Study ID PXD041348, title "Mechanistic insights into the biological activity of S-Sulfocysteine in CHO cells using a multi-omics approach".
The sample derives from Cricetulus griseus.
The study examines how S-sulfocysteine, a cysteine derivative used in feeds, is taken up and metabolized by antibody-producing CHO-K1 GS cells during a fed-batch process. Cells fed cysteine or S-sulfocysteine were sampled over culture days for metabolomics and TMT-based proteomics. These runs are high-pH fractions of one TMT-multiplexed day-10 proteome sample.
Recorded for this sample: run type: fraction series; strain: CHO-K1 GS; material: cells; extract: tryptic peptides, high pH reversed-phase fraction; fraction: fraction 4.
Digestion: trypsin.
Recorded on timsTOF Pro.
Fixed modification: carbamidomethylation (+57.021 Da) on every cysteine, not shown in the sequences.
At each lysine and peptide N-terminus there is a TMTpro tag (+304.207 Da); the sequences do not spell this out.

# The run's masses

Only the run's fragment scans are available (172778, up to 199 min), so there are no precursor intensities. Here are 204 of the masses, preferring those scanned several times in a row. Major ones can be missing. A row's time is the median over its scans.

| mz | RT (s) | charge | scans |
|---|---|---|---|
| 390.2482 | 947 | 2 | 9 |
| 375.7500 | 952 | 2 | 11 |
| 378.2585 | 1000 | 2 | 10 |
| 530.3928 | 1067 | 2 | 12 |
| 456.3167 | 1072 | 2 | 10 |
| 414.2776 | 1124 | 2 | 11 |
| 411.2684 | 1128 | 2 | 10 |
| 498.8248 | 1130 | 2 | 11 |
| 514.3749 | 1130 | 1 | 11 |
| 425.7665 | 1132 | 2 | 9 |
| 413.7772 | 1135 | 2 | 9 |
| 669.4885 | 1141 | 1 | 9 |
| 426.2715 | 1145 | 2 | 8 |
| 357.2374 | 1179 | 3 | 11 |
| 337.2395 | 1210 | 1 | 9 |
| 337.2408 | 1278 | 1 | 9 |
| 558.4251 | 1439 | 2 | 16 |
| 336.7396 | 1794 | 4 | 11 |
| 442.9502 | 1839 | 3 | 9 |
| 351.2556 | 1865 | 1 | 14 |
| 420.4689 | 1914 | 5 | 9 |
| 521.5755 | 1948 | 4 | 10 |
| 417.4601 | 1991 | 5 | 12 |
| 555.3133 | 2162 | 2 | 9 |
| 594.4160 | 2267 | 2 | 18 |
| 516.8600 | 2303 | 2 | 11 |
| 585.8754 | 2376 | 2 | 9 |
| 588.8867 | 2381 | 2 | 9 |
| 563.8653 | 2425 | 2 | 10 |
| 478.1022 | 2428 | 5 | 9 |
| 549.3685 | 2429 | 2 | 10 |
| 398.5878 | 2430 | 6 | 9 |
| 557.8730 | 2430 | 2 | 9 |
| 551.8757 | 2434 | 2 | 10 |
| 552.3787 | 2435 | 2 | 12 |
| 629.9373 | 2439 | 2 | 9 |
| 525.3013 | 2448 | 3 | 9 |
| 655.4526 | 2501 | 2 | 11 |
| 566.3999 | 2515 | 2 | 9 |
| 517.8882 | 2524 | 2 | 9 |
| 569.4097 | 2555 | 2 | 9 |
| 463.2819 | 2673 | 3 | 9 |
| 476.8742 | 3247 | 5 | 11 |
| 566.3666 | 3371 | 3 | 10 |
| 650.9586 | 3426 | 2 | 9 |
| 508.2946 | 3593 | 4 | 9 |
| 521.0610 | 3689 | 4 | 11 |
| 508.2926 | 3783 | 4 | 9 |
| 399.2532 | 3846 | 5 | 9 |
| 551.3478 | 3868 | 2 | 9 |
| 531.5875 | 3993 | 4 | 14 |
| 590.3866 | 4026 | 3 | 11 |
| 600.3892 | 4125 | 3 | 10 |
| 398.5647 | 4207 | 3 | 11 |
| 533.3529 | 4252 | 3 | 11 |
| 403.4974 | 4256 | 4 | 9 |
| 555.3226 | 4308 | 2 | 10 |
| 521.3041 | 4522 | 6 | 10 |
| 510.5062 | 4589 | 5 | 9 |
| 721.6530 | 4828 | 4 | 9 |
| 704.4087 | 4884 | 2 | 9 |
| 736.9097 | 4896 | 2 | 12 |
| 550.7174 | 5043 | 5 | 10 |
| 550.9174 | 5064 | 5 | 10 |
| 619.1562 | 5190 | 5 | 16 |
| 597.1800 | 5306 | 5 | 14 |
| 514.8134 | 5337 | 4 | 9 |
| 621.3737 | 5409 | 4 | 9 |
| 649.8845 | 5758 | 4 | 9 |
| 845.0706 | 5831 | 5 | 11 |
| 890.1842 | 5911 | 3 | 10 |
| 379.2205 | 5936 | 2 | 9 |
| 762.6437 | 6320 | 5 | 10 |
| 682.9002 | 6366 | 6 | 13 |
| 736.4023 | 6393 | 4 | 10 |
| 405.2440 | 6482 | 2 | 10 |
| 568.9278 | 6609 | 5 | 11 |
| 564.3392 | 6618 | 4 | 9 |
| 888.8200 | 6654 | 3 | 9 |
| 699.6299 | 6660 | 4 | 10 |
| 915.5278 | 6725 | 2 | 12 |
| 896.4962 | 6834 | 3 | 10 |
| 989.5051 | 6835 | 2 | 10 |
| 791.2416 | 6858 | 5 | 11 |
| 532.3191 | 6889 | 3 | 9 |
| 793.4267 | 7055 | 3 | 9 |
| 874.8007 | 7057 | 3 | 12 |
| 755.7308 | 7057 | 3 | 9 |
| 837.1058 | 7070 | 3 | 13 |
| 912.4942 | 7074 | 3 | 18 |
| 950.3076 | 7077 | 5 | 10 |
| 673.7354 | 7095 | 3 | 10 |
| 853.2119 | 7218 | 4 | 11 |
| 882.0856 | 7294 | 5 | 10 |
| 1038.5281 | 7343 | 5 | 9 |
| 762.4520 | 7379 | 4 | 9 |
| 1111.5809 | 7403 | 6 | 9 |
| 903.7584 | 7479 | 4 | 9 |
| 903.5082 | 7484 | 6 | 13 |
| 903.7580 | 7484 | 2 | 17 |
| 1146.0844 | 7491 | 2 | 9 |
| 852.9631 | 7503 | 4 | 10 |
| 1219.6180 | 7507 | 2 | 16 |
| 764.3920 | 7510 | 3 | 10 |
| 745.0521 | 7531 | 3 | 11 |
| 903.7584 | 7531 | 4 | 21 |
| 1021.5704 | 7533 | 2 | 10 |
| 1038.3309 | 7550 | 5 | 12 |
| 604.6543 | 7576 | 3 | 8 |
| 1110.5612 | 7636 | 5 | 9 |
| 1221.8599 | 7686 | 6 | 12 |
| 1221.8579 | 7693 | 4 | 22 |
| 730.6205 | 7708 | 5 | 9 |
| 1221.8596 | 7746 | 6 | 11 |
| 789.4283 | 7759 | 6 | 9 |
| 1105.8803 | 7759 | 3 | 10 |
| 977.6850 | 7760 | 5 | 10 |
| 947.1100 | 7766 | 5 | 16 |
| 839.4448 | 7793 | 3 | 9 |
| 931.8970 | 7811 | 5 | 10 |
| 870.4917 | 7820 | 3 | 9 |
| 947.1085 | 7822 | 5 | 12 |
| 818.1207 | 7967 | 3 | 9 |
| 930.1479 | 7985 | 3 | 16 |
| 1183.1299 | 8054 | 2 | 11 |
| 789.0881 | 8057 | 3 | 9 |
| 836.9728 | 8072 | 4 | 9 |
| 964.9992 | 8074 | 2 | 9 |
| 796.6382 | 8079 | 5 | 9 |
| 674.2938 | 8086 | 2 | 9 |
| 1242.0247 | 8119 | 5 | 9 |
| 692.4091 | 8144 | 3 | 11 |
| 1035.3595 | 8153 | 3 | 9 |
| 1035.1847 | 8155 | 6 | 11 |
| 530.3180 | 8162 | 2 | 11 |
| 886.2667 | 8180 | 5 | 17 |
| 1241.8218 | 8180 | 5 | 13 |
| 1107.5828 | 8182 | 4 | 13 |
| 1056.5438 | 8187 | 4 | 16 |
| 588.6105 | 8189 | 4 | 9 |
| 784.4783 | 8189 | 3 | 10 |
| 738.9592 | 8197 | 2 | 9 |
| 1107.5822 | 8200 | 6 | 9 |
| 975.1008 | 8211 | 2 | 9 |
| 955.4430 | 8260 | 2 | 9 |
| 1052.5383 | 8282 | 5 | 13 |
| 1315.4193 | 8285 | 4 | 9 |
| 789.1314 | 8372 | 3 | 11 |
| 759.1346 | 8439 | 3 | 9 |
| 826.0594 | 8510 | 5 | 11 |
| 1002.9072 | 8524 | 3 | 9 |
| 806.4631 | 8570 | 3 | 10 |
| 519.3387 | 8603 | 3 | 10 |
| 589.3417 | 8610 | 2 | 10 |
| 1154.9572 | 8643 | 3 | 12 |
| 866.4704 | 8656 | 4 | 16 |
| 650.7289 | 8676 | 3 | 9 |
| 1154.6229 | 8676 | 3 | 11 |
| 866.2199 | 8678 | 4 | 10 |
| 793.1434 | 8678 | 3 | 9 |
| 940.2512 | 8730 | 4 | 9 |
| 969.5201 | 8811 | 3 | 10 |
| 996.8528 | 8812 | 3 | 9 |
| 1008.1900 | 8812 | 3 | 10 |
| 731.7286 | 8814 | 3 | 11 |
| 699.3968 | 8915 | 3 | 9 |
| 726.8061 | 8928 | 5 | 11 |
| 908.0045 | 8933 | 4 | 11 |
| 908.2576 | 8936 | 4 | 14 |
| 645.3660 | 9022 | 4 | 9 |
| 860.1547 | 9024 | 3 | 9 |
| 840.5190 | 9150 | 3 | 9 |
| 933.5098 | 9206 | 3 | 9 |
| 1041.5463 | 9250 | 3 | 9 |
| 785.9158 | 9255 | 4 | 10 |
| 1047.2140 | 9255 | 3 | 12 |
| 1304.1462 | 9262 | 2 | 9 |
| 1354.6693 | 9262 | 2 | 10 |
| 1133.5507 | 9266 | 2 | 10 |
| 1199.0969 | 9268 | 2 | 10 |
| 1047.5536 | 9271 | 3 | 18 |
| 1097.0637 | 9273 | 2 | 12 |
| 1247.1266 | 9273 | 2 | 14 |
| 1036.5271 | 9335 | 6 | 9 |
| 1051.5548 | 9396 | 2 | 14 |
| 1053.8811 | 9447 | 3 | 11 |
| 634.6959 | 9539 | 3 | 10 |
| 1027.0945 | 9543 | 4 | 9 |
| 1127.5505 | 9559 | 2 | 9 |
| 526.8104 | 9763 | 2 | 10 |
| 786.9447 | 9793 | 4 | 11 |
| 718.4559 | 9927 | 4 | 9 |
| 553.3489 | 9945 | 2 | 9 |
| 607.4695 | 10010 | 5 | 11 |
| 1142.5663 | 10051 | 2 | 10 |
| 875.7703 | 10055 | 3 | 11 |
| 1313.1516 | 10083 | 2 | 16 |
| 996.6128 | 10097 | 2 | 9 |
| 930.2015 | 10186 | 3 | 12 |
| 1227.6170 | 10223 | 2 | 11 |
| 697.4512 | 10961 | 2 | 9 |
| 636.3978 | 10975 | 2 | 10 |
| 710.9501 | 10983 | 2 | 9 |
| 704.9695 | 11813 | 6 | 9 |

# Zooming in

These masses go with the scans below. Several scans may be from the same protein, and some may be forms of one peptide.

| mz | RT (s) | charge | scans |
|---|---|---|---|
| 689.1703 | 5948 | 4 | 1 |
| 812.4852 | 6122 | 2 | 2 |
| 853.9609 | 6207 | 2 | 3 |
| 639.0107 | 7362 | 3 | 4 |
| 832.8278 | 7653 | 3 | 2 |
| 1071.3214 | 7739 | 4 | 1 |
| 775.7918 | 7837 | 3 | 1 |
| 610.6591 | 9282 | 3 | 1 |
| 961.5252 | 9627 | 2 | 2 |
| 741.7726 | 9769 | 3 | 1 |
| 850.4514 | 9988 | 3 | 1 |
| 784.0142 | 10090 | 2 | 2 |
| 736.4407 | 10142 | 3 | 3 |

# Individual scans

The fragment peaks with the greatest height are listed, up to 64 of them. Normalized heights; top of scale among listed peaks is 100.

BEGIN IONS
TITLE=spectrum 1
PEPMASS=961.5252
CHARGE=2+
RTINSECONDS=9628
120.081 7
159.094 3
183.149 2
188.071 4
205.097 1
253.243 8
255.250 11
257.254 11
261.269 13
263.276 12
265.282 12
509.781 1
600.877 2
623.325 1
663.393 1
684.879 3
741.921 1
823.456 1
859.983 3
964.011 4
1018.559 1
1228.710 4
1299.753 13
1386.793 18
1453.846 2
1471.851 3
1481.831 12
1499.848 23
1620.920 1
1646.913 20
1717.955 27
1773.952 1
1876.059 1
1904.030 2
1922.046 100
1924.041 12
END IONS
Candidates:
1. GRPTSTNPIASIFAW	high
Assignments: 120.081 = imm(F), 159.094 = imm(W), 205.097 = y1, 509.781 = b7²⁺, 623.325 = y5, 684.879 = b11-H2O²⁺, 741.921 = b12-NH3²⁺, 1018.559 = b7, 1228.710 = b9, 1299.753 = b10, 1386.793 = b11, 1471.851 = a12, 1481.831 = b12-H2O, 1499.848 = b12, 1646.913 = b13, 1717.955 = b14, 1922.046 = prec

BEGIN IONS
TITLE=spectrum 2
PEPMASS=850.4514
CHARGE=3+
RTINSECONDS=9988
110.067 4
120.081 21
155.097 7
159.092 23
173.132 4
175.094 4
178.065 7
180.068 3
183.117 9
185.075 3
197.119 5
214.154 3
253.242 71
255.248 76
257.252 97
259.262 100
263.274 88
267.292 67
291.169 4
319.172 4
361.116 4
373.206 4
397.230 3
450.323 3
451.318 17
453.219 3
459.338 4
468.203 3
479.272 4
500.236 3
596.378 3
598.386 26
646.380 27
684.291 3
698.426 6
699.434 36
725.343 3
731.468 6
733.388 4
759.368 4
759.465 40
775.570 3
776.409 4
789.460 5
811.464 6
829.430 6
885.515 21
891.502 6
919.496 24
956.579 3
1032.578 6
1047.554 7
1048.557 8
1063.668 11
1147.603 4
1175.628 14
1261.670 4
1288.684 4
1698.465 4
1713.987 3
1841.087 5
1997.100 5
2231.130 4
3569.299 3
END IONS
Candidates:
1. NLNLCQQINDFWTFK	high
Assignments: 120.081 = imm(F), 159.092 = imm(W), 451.318 = y1, 598.386 = y2, 646.380 = b3, 699.434 = y3, 731.468 = a4, 759.465 = b4, 885.515 = y4, 891.502 = a5, 919.496 = b5, 1032.578 = y5, 1047.554 = b6, 1048.557 = b6 isotope, 1147.603 = y6, 1288.684 = b8

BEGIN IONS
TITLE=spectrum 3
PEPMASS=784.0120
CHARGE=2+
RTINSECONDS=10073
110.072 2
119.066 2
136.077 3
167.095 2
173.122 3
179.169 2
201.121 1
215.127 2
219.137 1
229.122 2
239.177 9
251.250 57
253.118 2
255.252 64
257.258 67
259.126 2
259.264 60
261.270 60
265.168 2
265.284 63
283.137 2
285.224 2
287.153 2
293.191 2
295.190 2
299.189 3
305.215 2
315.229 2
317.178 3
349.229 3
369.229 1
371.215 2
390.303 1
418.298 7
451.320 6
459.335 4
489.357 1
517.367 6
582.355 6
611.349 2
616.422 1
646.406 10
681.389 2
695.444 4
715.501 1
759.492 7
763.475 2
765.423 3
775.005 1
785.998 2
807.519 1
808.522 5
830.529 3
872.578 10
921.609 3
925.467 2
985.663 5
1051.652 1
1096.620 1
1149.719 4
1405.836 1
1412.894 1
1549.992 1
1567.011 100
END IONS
Candidates:
1. IVEILLMK	fairly high
Assignments: 305.215 = intact tag, 390.303 = a1, 418.298 = b1, 451.320 = y1, 517.367 = b2, 582.355 = y2, 646.406 = b3, 695.444 = y3, 759.492 = b4, 775.005 = prec-H2O²⁺, 808.522 = y4, 872.578 = b5, 921.609 = y5, 985.663 = b6, 1149.719 = y7, 1567.011 = prec

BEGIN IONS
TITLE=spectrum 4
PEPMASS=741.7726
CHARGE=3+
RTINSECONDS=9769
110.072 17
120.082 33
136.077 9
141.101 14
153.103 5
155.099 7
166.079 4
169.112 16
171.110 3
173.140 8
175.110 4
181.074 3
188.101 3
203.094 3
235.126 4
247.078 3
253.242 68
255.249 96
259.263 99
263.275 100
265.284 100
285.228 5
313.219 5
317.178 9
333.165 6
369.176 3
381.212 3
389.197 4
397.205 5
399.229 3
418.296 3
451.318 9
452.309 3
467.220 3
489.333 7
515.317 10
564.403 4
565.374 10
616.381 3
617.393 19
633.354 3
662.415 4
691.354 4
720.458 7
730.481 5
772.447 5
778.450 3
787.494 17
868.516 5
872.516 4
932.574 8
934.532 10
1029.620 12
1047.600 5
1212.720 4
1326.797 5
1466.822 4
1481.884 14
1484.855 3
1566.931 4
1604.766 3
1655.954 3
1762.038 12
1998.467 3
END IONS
Candidates:
1. ALQLGM(ox)LFPPAEALK	high
Assignments: 120.082 = imm(F), 451.318 = y1, 489.333 = b2, 515.317 = y7²⁺, 564.403 = y2, 617.393 = b3, 730.481 = b4, 787.494 = b5, 932.574 = y6, 934.532 = b6, 1029.620 = y7, 1047.600 = b7

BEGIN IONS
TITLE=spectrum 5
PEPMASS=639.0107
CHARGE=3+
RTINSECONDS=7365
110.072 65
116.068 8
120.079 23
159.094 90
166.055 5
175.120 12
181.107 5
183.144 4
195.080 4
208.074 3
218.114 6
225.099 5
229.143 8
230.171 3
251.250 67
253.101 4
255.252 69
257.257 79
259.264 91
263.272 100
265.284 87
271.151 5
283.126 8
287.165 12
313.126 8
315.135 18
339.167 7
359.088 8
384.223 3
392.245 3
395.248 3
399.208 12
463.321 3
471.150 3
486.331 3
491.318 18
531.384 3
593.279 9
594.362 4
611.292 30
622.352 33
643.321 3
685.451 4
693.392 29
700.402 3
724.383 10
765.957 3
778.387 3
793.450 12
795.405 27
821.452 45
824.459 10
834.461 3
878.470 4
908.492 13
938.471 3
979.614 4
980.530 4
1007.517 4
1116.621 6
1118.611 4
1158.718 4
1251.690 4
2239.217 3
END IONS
Candidates:
1. SVMAQWLAIPDHSR	high
Assignments: 110.072 = imm(H), 159.094 = imm(W), 175.120 = y1, 392.245 = b1, 399.208 = y3, 463.321 = a2, 491.318 = b2, 593.279 = y5-H2O, 594.362 = a3, 611.292 = y5, 622.352 = b3, 693.392 = b4, 724.383 = y6, 778.387 = y7-NH3, 793.450 = a5, 795.405 = y7, 821.452 = b5, 908.492 = y8, 1007.517 = b6

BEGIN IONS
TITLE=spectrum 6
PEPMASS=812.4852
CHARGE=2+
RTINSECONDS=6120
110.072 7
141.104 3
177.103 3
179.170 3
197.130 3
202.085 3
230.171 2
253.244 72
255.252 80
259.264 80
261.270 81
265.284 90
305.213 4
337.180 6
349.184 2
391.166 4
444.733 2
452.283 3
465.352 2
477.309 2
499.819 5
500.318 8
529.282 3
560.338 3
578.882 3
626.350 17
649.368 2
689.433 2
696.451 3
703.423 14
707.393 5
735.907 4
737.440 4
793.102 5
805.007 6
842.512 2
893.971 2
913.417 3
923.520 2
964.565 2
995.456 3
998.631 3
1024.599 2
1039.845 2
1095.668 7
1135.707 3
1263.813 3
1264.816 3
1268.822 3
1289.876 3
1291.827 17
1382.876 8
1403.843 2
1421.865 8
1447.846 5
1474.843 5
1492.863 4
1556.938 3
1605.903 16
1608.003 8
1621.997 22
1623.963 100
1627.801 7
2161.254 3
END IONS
Candidates:
1. FKNPPVNSL	medium
Assignments: 305.213 = intact tag, 452.283 = b1, 626.350 = y6, 703.423 = b7²⁺, 998.631 = b3, 1095.668 = b4, 1263.813 = a6, 1264.816 = a6 isotope, 1291.827 = b6, 1474.843 = b8-H2O, 1492.863 = b8, 1623.963 = prec

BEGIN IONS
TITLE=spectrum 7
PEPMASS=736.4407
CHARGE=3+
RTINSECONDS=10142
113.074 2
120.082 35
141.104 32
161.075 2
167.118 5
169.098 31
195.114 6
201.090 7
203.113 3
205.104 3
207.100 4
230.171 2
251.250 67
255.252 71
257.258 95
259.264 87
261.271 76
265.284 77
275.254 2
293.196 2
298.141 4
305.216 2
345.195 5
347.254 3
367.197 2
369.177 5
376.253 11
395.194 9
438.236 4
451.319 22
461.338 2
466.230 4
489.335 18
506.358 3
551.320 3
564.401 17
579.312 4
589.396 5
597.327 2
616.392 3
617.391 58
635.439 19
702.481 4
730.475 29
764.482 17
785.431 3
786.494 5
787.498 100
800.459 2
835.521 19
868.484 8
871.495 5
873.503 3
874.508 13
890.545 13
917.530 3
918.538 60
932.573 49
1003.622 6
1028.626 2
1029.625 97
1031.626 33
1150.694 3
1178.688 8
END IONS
Against scan 4, the neutral mass is about 16.00 Da lighter. The peaks in common include that scan's b2, b3, b4, b5, y1, y2, y6 and y7. Moved by the same mass: scan 4's b6 to 918.538, b7 to 1031.626.
Candidates:
1. ALQLGMLFPPAEALK	high
Assignments: 120.082 = imm(F), 167.118 = internal PP-CO, 169.098 = internal PA, 195.114 = internal PP, 298.141 = internal PAE, 305.216 = intact tag, 369.177 = internal PAEA, 376.253 = b1, 395.194 = internal PPAE, 451.319 = y1, 461.338 = a2, 466.230 = internal PPAEA, 489.335 = b2, 564.401 = y2, 579.312 = internal PPAEAL, 589.396 = a3, 617.391 = b3, 635.439 = y3, 702.481 = a4, 730.475 = b4, 764.482 = y4, 787.498 = b5, 835.521 = y5, 890.545 = a6, 918.538 = b6, 932.573 = y6, 1003.622 = a7, 1029.625 = y7, 1031.626 = b7, 1150.694 = a8, 1178.688 = b8

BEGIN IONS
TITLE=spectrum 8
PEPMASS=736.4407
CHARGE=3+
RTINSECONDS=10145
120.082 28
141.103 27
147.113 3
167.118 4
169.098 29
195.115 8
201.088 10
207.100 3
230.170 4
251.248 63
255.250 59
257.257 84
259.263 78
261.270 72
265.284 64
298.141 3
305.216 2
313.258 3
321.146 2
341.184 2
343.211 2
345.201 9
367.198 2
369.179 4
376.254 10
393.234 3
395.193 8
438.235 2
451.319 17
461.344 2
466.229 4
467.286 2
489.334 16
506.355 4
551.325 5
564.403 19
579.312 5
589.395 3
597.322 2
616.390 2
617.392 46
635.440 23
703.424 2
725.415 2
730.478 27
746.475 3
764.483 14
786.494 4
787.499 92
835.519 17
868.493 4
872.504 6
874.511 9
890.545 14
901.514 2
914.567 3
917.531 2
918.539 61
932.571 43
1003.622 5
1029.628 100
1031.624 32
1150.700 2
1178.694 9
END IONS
Same precursor as scan 7 and at about the same time. The peaks in common include scan 7's b8, y1, y2, y3, y4, y5, y6 and y7.
Candidates:
1. ALQLGMLFPPAEALK	high
Assignments: 120.082 = imm(F), 141.103 = internal PA-CO, 169.098 = internal PA, 201.088 = internal AE, 298.141 = internal PAE, 305.216 = intact tag, 369.179 = internal PAEA, 376.254 = b1, 395.193 = internal PPAE, 451.319 = y1, 461.344 = a2, 466.229 = internal PPAEA, 489.334 = b2, 564.403 = y2, 579.312 = internal PPAEAL, 589.395 = a3, 617.392 = b3, 635.440 = y3, 730.478 = b4, 746.475 = y4-H2O, 764.483 = y4, 787.499 = b5, 835.519 = y5, 890.545 = a6, 901.514 = b6-NH3, 914.567 = y6-H2O, 918.539 = b6, 932.571 = y6, 1003.622 = a7, 1029.628 = y7, 1031.624 = b7, 1150.700 = a8, 1178.694 = b8

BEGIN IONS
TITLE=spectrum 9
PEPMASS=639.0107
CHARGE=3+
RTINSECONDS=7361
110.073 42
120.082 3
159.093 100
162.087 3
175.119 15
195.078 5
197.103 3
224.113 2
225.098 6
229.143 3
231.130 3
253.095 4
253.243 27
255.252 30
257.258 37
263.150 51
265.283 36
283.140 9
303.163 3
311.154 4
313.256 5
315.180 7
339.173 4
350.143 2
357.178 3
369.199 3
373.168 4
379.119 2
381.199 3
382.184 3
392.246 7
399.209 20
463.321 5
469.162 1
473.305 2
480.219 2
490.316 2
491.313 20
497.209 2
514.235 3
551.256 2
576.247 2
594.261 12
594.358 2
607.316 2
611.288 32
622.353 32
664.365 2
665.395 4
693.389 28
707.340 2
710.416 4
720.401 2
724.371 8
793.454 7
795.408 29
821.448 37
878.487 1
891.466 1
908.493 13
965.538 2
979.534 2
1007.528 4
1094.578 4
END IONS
The same precursor as scan 5 and at about the same time. Recurring here: scan 5's b5, b6, y1, y3, y5, y6, y7 and y8.
Candidates:
1. SVMAQWLAIPDHSR	high
Assignments: 110.073 = imm(H), 159.093 = imm(W), 175.119 = y1, 197.103 = internal HS-CO, 225.098 = internal HS, 350.143 = internal PDH, 381.199 = y3-H2O, 382.184 = y3-NH3, 392.246 = b1, 399.209 = y3, 463.321 = a2, 473.305 = b2-H2O, 491.313 = b2, 497.209 = y4-NH3, 514.235 = y4, 594.261 = y5-NH3, 594.358 = a3, 611.288 = y5, 622.353 = b3, 665.395 = a4, 693.389 = b4, 707.340 = y6-NH3, 724.371 = y6, 793.454 = a5, 795.408 = y7, 821.448 = b5, 891.466 = y8-NH3, 908.493 = y8, 979.534 = a6, 1007.528 = b6, 1094.578 = y9

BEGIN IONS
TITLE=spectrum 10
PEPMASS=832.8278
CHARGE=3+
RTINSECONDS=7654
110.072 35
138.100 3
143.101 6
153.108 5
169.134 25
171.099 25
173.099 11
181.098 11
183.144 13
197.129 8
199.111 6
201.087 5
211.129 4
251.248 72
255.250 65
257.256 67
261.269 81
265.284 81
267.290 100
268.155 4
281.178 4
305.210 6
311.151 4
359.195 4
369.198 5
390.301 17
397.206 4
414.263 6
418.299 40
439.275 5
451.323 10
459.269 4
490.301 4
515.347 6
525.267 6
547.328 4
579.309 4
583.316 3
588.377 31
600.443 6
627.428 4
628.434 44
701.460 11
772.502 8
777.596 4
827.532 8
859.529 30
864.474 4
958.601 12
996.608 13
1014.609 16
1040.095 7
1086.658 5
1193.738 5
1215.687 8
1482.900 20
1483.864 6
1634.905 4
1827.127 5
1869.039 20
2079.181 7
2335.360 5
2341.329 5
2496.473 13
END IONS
Candidates:
1. IPLPTSTPVAEQVSALHK	high
Assignments: 110.072 = imm(H), 390.301 = a1, 397.206 = internal PVAE, 418.299 = b1, 451.323 = y1, 515.347 = b2, 525.267 = internal PVAEQ, 588.377 = y2, 600.443 = a3, 628.434 = b3, 701.460 = y3, 772.502 = y4, 859.529 = y5, 958.601 = y6, 996.608 = b7-H2O, 1014.609 = b7, 1040.095 = y17²⁺, 1086.658 = y7, 1215.687 = y8, 1869.039 = y15, 2079.181 = y17, 2496.473 = prec

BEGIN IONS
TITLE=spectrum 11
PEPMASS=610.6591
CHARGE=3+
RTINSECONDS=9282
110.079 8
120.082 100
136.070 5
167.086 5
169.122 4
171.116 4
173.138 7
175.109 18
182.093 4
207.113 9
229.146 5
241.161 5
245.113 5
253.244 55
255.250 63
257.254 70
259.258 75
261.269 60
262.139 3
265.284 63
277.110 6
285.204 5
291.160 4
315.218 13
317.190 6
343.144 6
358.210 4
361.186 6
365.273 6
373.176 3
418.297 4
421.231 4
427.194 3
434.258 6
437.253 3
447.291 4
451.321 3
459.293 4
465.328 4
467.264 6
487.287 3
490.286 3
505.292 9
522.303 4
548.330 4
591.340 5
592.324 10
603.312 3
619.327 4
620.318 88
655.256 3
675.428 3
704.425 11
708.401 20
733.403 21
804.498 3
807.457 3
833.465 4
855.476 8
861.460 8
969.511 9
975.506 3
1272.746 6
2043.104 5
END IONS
Candidates:
1. EADIQNFVSFISR	high
Assignments: 120.082 = imm(F), 358.210 = y3-NH3, 361.186 = internal NFV, 434.258 = b1, 487.287 = b2-H2O, 505.292 = b2, 522.303 = y4, 592.324 = a3, 620.318 = b3, 708.401 = y6, 733.403 = b4, 833.465 = a5, 855.476 = y7, 861.460 = b5, 969.511 = y8, 975.506 = b6

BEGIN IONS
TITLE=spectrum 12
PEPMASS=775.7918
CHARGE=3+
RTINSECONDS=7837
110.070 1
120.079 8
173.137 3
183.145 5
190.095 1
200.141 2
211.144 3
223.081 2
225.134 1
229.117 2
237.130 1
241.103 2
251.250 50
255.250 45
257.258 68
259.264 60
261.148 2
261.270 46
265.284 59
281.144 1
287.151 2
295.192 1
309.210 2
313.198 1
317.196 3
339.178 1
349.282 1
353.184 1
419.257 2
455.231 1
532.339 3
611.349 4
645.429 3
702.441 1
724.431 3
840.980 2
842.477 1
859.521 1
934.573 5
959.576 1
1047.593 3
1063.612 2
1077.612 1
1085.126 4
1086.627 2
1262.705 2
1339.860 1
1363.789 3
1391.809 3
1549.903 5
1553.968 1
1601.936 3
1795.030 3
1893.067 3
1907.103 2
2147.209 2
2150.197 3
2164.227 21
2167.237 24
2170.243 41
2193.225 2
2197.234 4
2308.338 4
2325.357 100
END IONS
Candidates:
1. NILGGTVFREPIICK	fairly high
Assignments: 120.079 = imm(F), 419.257 = b1, 532.339 = b2, 611.349 = y2, 645.429 = b3, 702.441 = b4, 724.431 = y3, 840.980 = y12²⁺, 934.573 = y5, 959.576 = b7, 1063.612 = y6, 1391.809 = b10, 1549.903 = y10-NH3, 1601.936 = b12, 1907.103 = y14, 2325.357 = prec

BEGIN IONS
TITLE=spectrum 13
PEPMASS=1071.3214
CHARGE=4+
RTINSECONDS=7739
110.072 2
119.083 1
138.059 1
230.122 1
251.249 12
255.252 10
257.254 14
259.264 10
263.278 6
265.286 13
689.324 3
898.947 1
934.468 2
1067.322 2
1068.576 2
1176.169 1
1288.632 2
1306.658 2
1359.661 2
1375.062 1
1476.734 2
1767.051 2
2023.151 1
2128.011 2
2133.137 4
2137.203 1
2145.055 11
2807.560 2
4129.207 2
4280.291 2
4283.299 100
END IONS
Candidates: not identified

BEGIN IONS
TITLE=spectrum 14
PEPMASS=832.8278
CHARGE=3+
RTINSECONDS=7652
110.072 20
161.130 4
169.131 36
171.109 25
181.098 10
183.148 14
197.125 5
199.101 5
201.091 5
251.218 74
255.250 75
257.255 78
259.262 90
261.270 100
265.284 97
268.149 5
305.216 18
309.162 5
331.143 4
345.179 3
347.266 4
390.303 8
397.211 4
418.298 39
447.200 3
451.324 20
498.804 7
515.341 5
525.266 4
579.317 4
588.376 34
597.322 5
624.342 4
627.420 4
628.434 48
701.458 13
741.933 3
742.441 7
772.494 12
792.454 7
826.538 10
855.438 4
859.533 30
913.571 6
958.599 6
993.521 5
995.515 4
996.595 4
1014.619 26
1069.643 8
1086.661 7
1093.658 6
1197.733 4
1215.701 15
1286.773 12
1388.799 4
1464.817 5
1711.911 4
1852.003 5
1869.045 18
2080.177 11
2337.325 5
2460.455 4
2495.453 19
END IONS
The same precursor as scan 10 and at about the same time. Recurring here: scan 10's y2, y3, y4, y5, y6, y7, y8 and y15.
Candidates:
1. IPLPTSTPVAEQVSALHK	high
Assignments: 110.072 = imm(H), 305.216 = intact tag, 390.303 = a1, 397.211 = internal PVAE, 418.298 = b1, 451.324 = y1, 515.341 = b2, 525.266 = internal PVAEQ, 588.376 = y2, 597.322 = internal PLPTST, 628.434 = b3, 701.458 = y3, 741.933 = y11²⁺, 772.494 = y4, 792.454 = y12²⁺, 826.538 = b5, 859.533 = y5, 913.571 = b6, 958.599 = y6, 996.595 = b7-H2O, 1014.619 = b7, 1069.643 = y7-NH3, 1086.661 = y7, 1093.658 = b8-H2O, 1215.701 = y8, 1852.003 = y15-NH3, 1869.045 = y15

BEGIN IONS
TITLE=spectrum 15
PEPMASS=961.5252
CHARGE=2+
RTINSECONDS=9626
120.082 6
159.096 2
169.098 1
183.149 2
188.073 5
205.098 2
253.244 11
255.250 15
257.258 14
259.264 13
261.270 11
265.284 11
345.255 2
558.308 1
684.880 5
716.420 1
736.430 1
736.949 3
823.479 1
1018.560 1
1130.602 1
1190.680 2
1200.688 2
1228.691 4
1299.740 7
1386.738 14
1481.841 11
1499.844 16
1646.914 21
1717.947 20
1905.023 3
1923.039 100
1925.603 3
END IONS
Same precursor as scan 1 and at about the same time. Shared peaks include scan 1's b7, b9, b10, b12, b13, b14 and y1.
Candidates:
1. GRPTSTNPIASIFAW	high
Assignments: 120.082 = imm(F), 205.098 = y1, 558.308 = b8²⁺, 684.880 = b11-H2O²⁺, 1018.560 = b7, 1228.691 = b9, 1299.740 = b10, 1481.841 = b12-H2O, 1499.844 = b12, 1646.914 = b13, 1717.947 = b14

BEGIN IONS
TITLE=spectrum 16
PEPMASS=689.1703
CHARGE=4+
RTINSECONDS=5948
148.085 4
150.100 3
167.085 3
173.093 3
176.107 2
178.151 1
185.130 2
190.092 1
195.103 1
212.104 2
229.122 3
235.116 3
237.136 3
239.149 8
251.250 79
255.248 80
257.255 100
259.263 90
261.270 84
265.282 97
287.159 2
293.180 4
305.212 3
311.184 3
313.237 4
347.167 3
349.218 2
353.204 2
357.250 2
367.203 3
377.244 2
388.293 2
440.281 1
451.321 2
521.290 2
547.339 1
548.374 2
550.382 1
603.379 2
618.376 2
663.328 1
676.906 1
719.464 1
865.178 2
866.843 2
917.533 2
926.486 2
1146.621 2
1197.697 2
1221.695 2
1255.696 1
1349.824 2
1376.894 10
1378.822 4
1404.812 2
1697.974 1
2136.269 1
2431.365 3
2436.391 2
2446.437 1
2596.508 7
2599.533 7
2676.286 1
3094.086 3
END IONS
Candidates:
1. ELAEAVKPNYRPNIVK	fairly high
Assignments: 305.212 = intact tag, 451.321 = y1, 547.339 = b2, 550.382 = y2, 618.376 = b3, 917.533 = b6, 1349.824 = b7, 1404.812 = y9, 2136.269 = y13

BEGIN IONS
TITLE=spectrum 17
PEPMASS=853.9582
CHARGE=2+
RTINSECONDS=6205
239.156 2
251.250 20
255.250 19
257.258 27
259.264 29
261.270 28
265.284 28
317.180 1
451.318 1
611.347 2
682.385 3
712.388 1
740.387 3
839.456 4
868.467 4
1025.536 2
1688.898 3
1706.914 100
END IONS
Candidates:
1. SSGGFVWACK	fairly high
Assignments: 451.318 = y1, 611.347 = y2, 682.385 = y3, 712.388 = a5, 740.387 = b5, 839.456 = b6, 868.467 = y4, 1025.536 = b7, 1706.914 = prec

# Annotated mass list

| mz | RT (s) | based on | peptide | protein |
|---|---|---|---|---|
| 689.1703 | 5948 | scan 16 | ELAEAVKPNYRPNIVK | Upb1 |
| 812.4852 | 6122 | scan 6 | FKNPPVNSL (uncertain) | Eci1, if the peptide is right |
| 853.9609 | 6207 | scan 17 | SSGGFVWACK | Idh2 |
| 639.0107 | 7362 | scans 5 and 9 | SVMAQWLAIPDHSR | Eci1 |
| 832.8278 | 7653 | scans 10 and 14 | IPLPTSTPVAEQVSALHK | Upb1 |
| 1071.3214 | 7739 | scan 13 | not assigned | - |
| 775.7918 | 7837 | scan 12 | NILGGTVFREPIICK | Idh2 |
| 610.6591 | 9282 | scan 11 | EADIQNFVSFISR | Eci1 |
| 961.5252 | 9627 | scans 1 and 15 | GRPTSTNPIASIFAW | Idh2 |
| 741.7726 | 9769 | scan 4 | ALQLGM(ox)LFPPAEALK | Eci1 |
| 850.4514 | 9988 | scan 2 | NLNLCQQINDFWTFK | Upb1 |
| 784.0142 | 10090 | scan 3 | IVEILLMK | a variant or close relative of Rbmx |
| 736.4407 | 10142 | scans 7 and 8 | ALQLGMLFPPAEALK | Eci1 |

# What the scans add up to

- Scans 1, 12, 15 and 17: 3 peptides of Isocitrate dehydrogenase [NADP] (Idh2, G3IHC0). These scans cover residues 141-155, 300-309 and 361-375 of its 452 residues.
- Scans 2, 10, 14 and 16: 3 peptides of Beta-ureidopropionase (Upb1, G3HY21). These scans cover residues 81-98, 343-357 and 368-383 of its 393 residues.
- Scans 4, 5, 7, 8, 9 and 11: 3 peptides of Enoyl-CoA delta isomerase 1, mitochondrial (Eci1, A0A9J7JXD7). These scans cover residues 192-206, 225-238 and 258-270 of its 289 residues. Scan 6 may belong here too.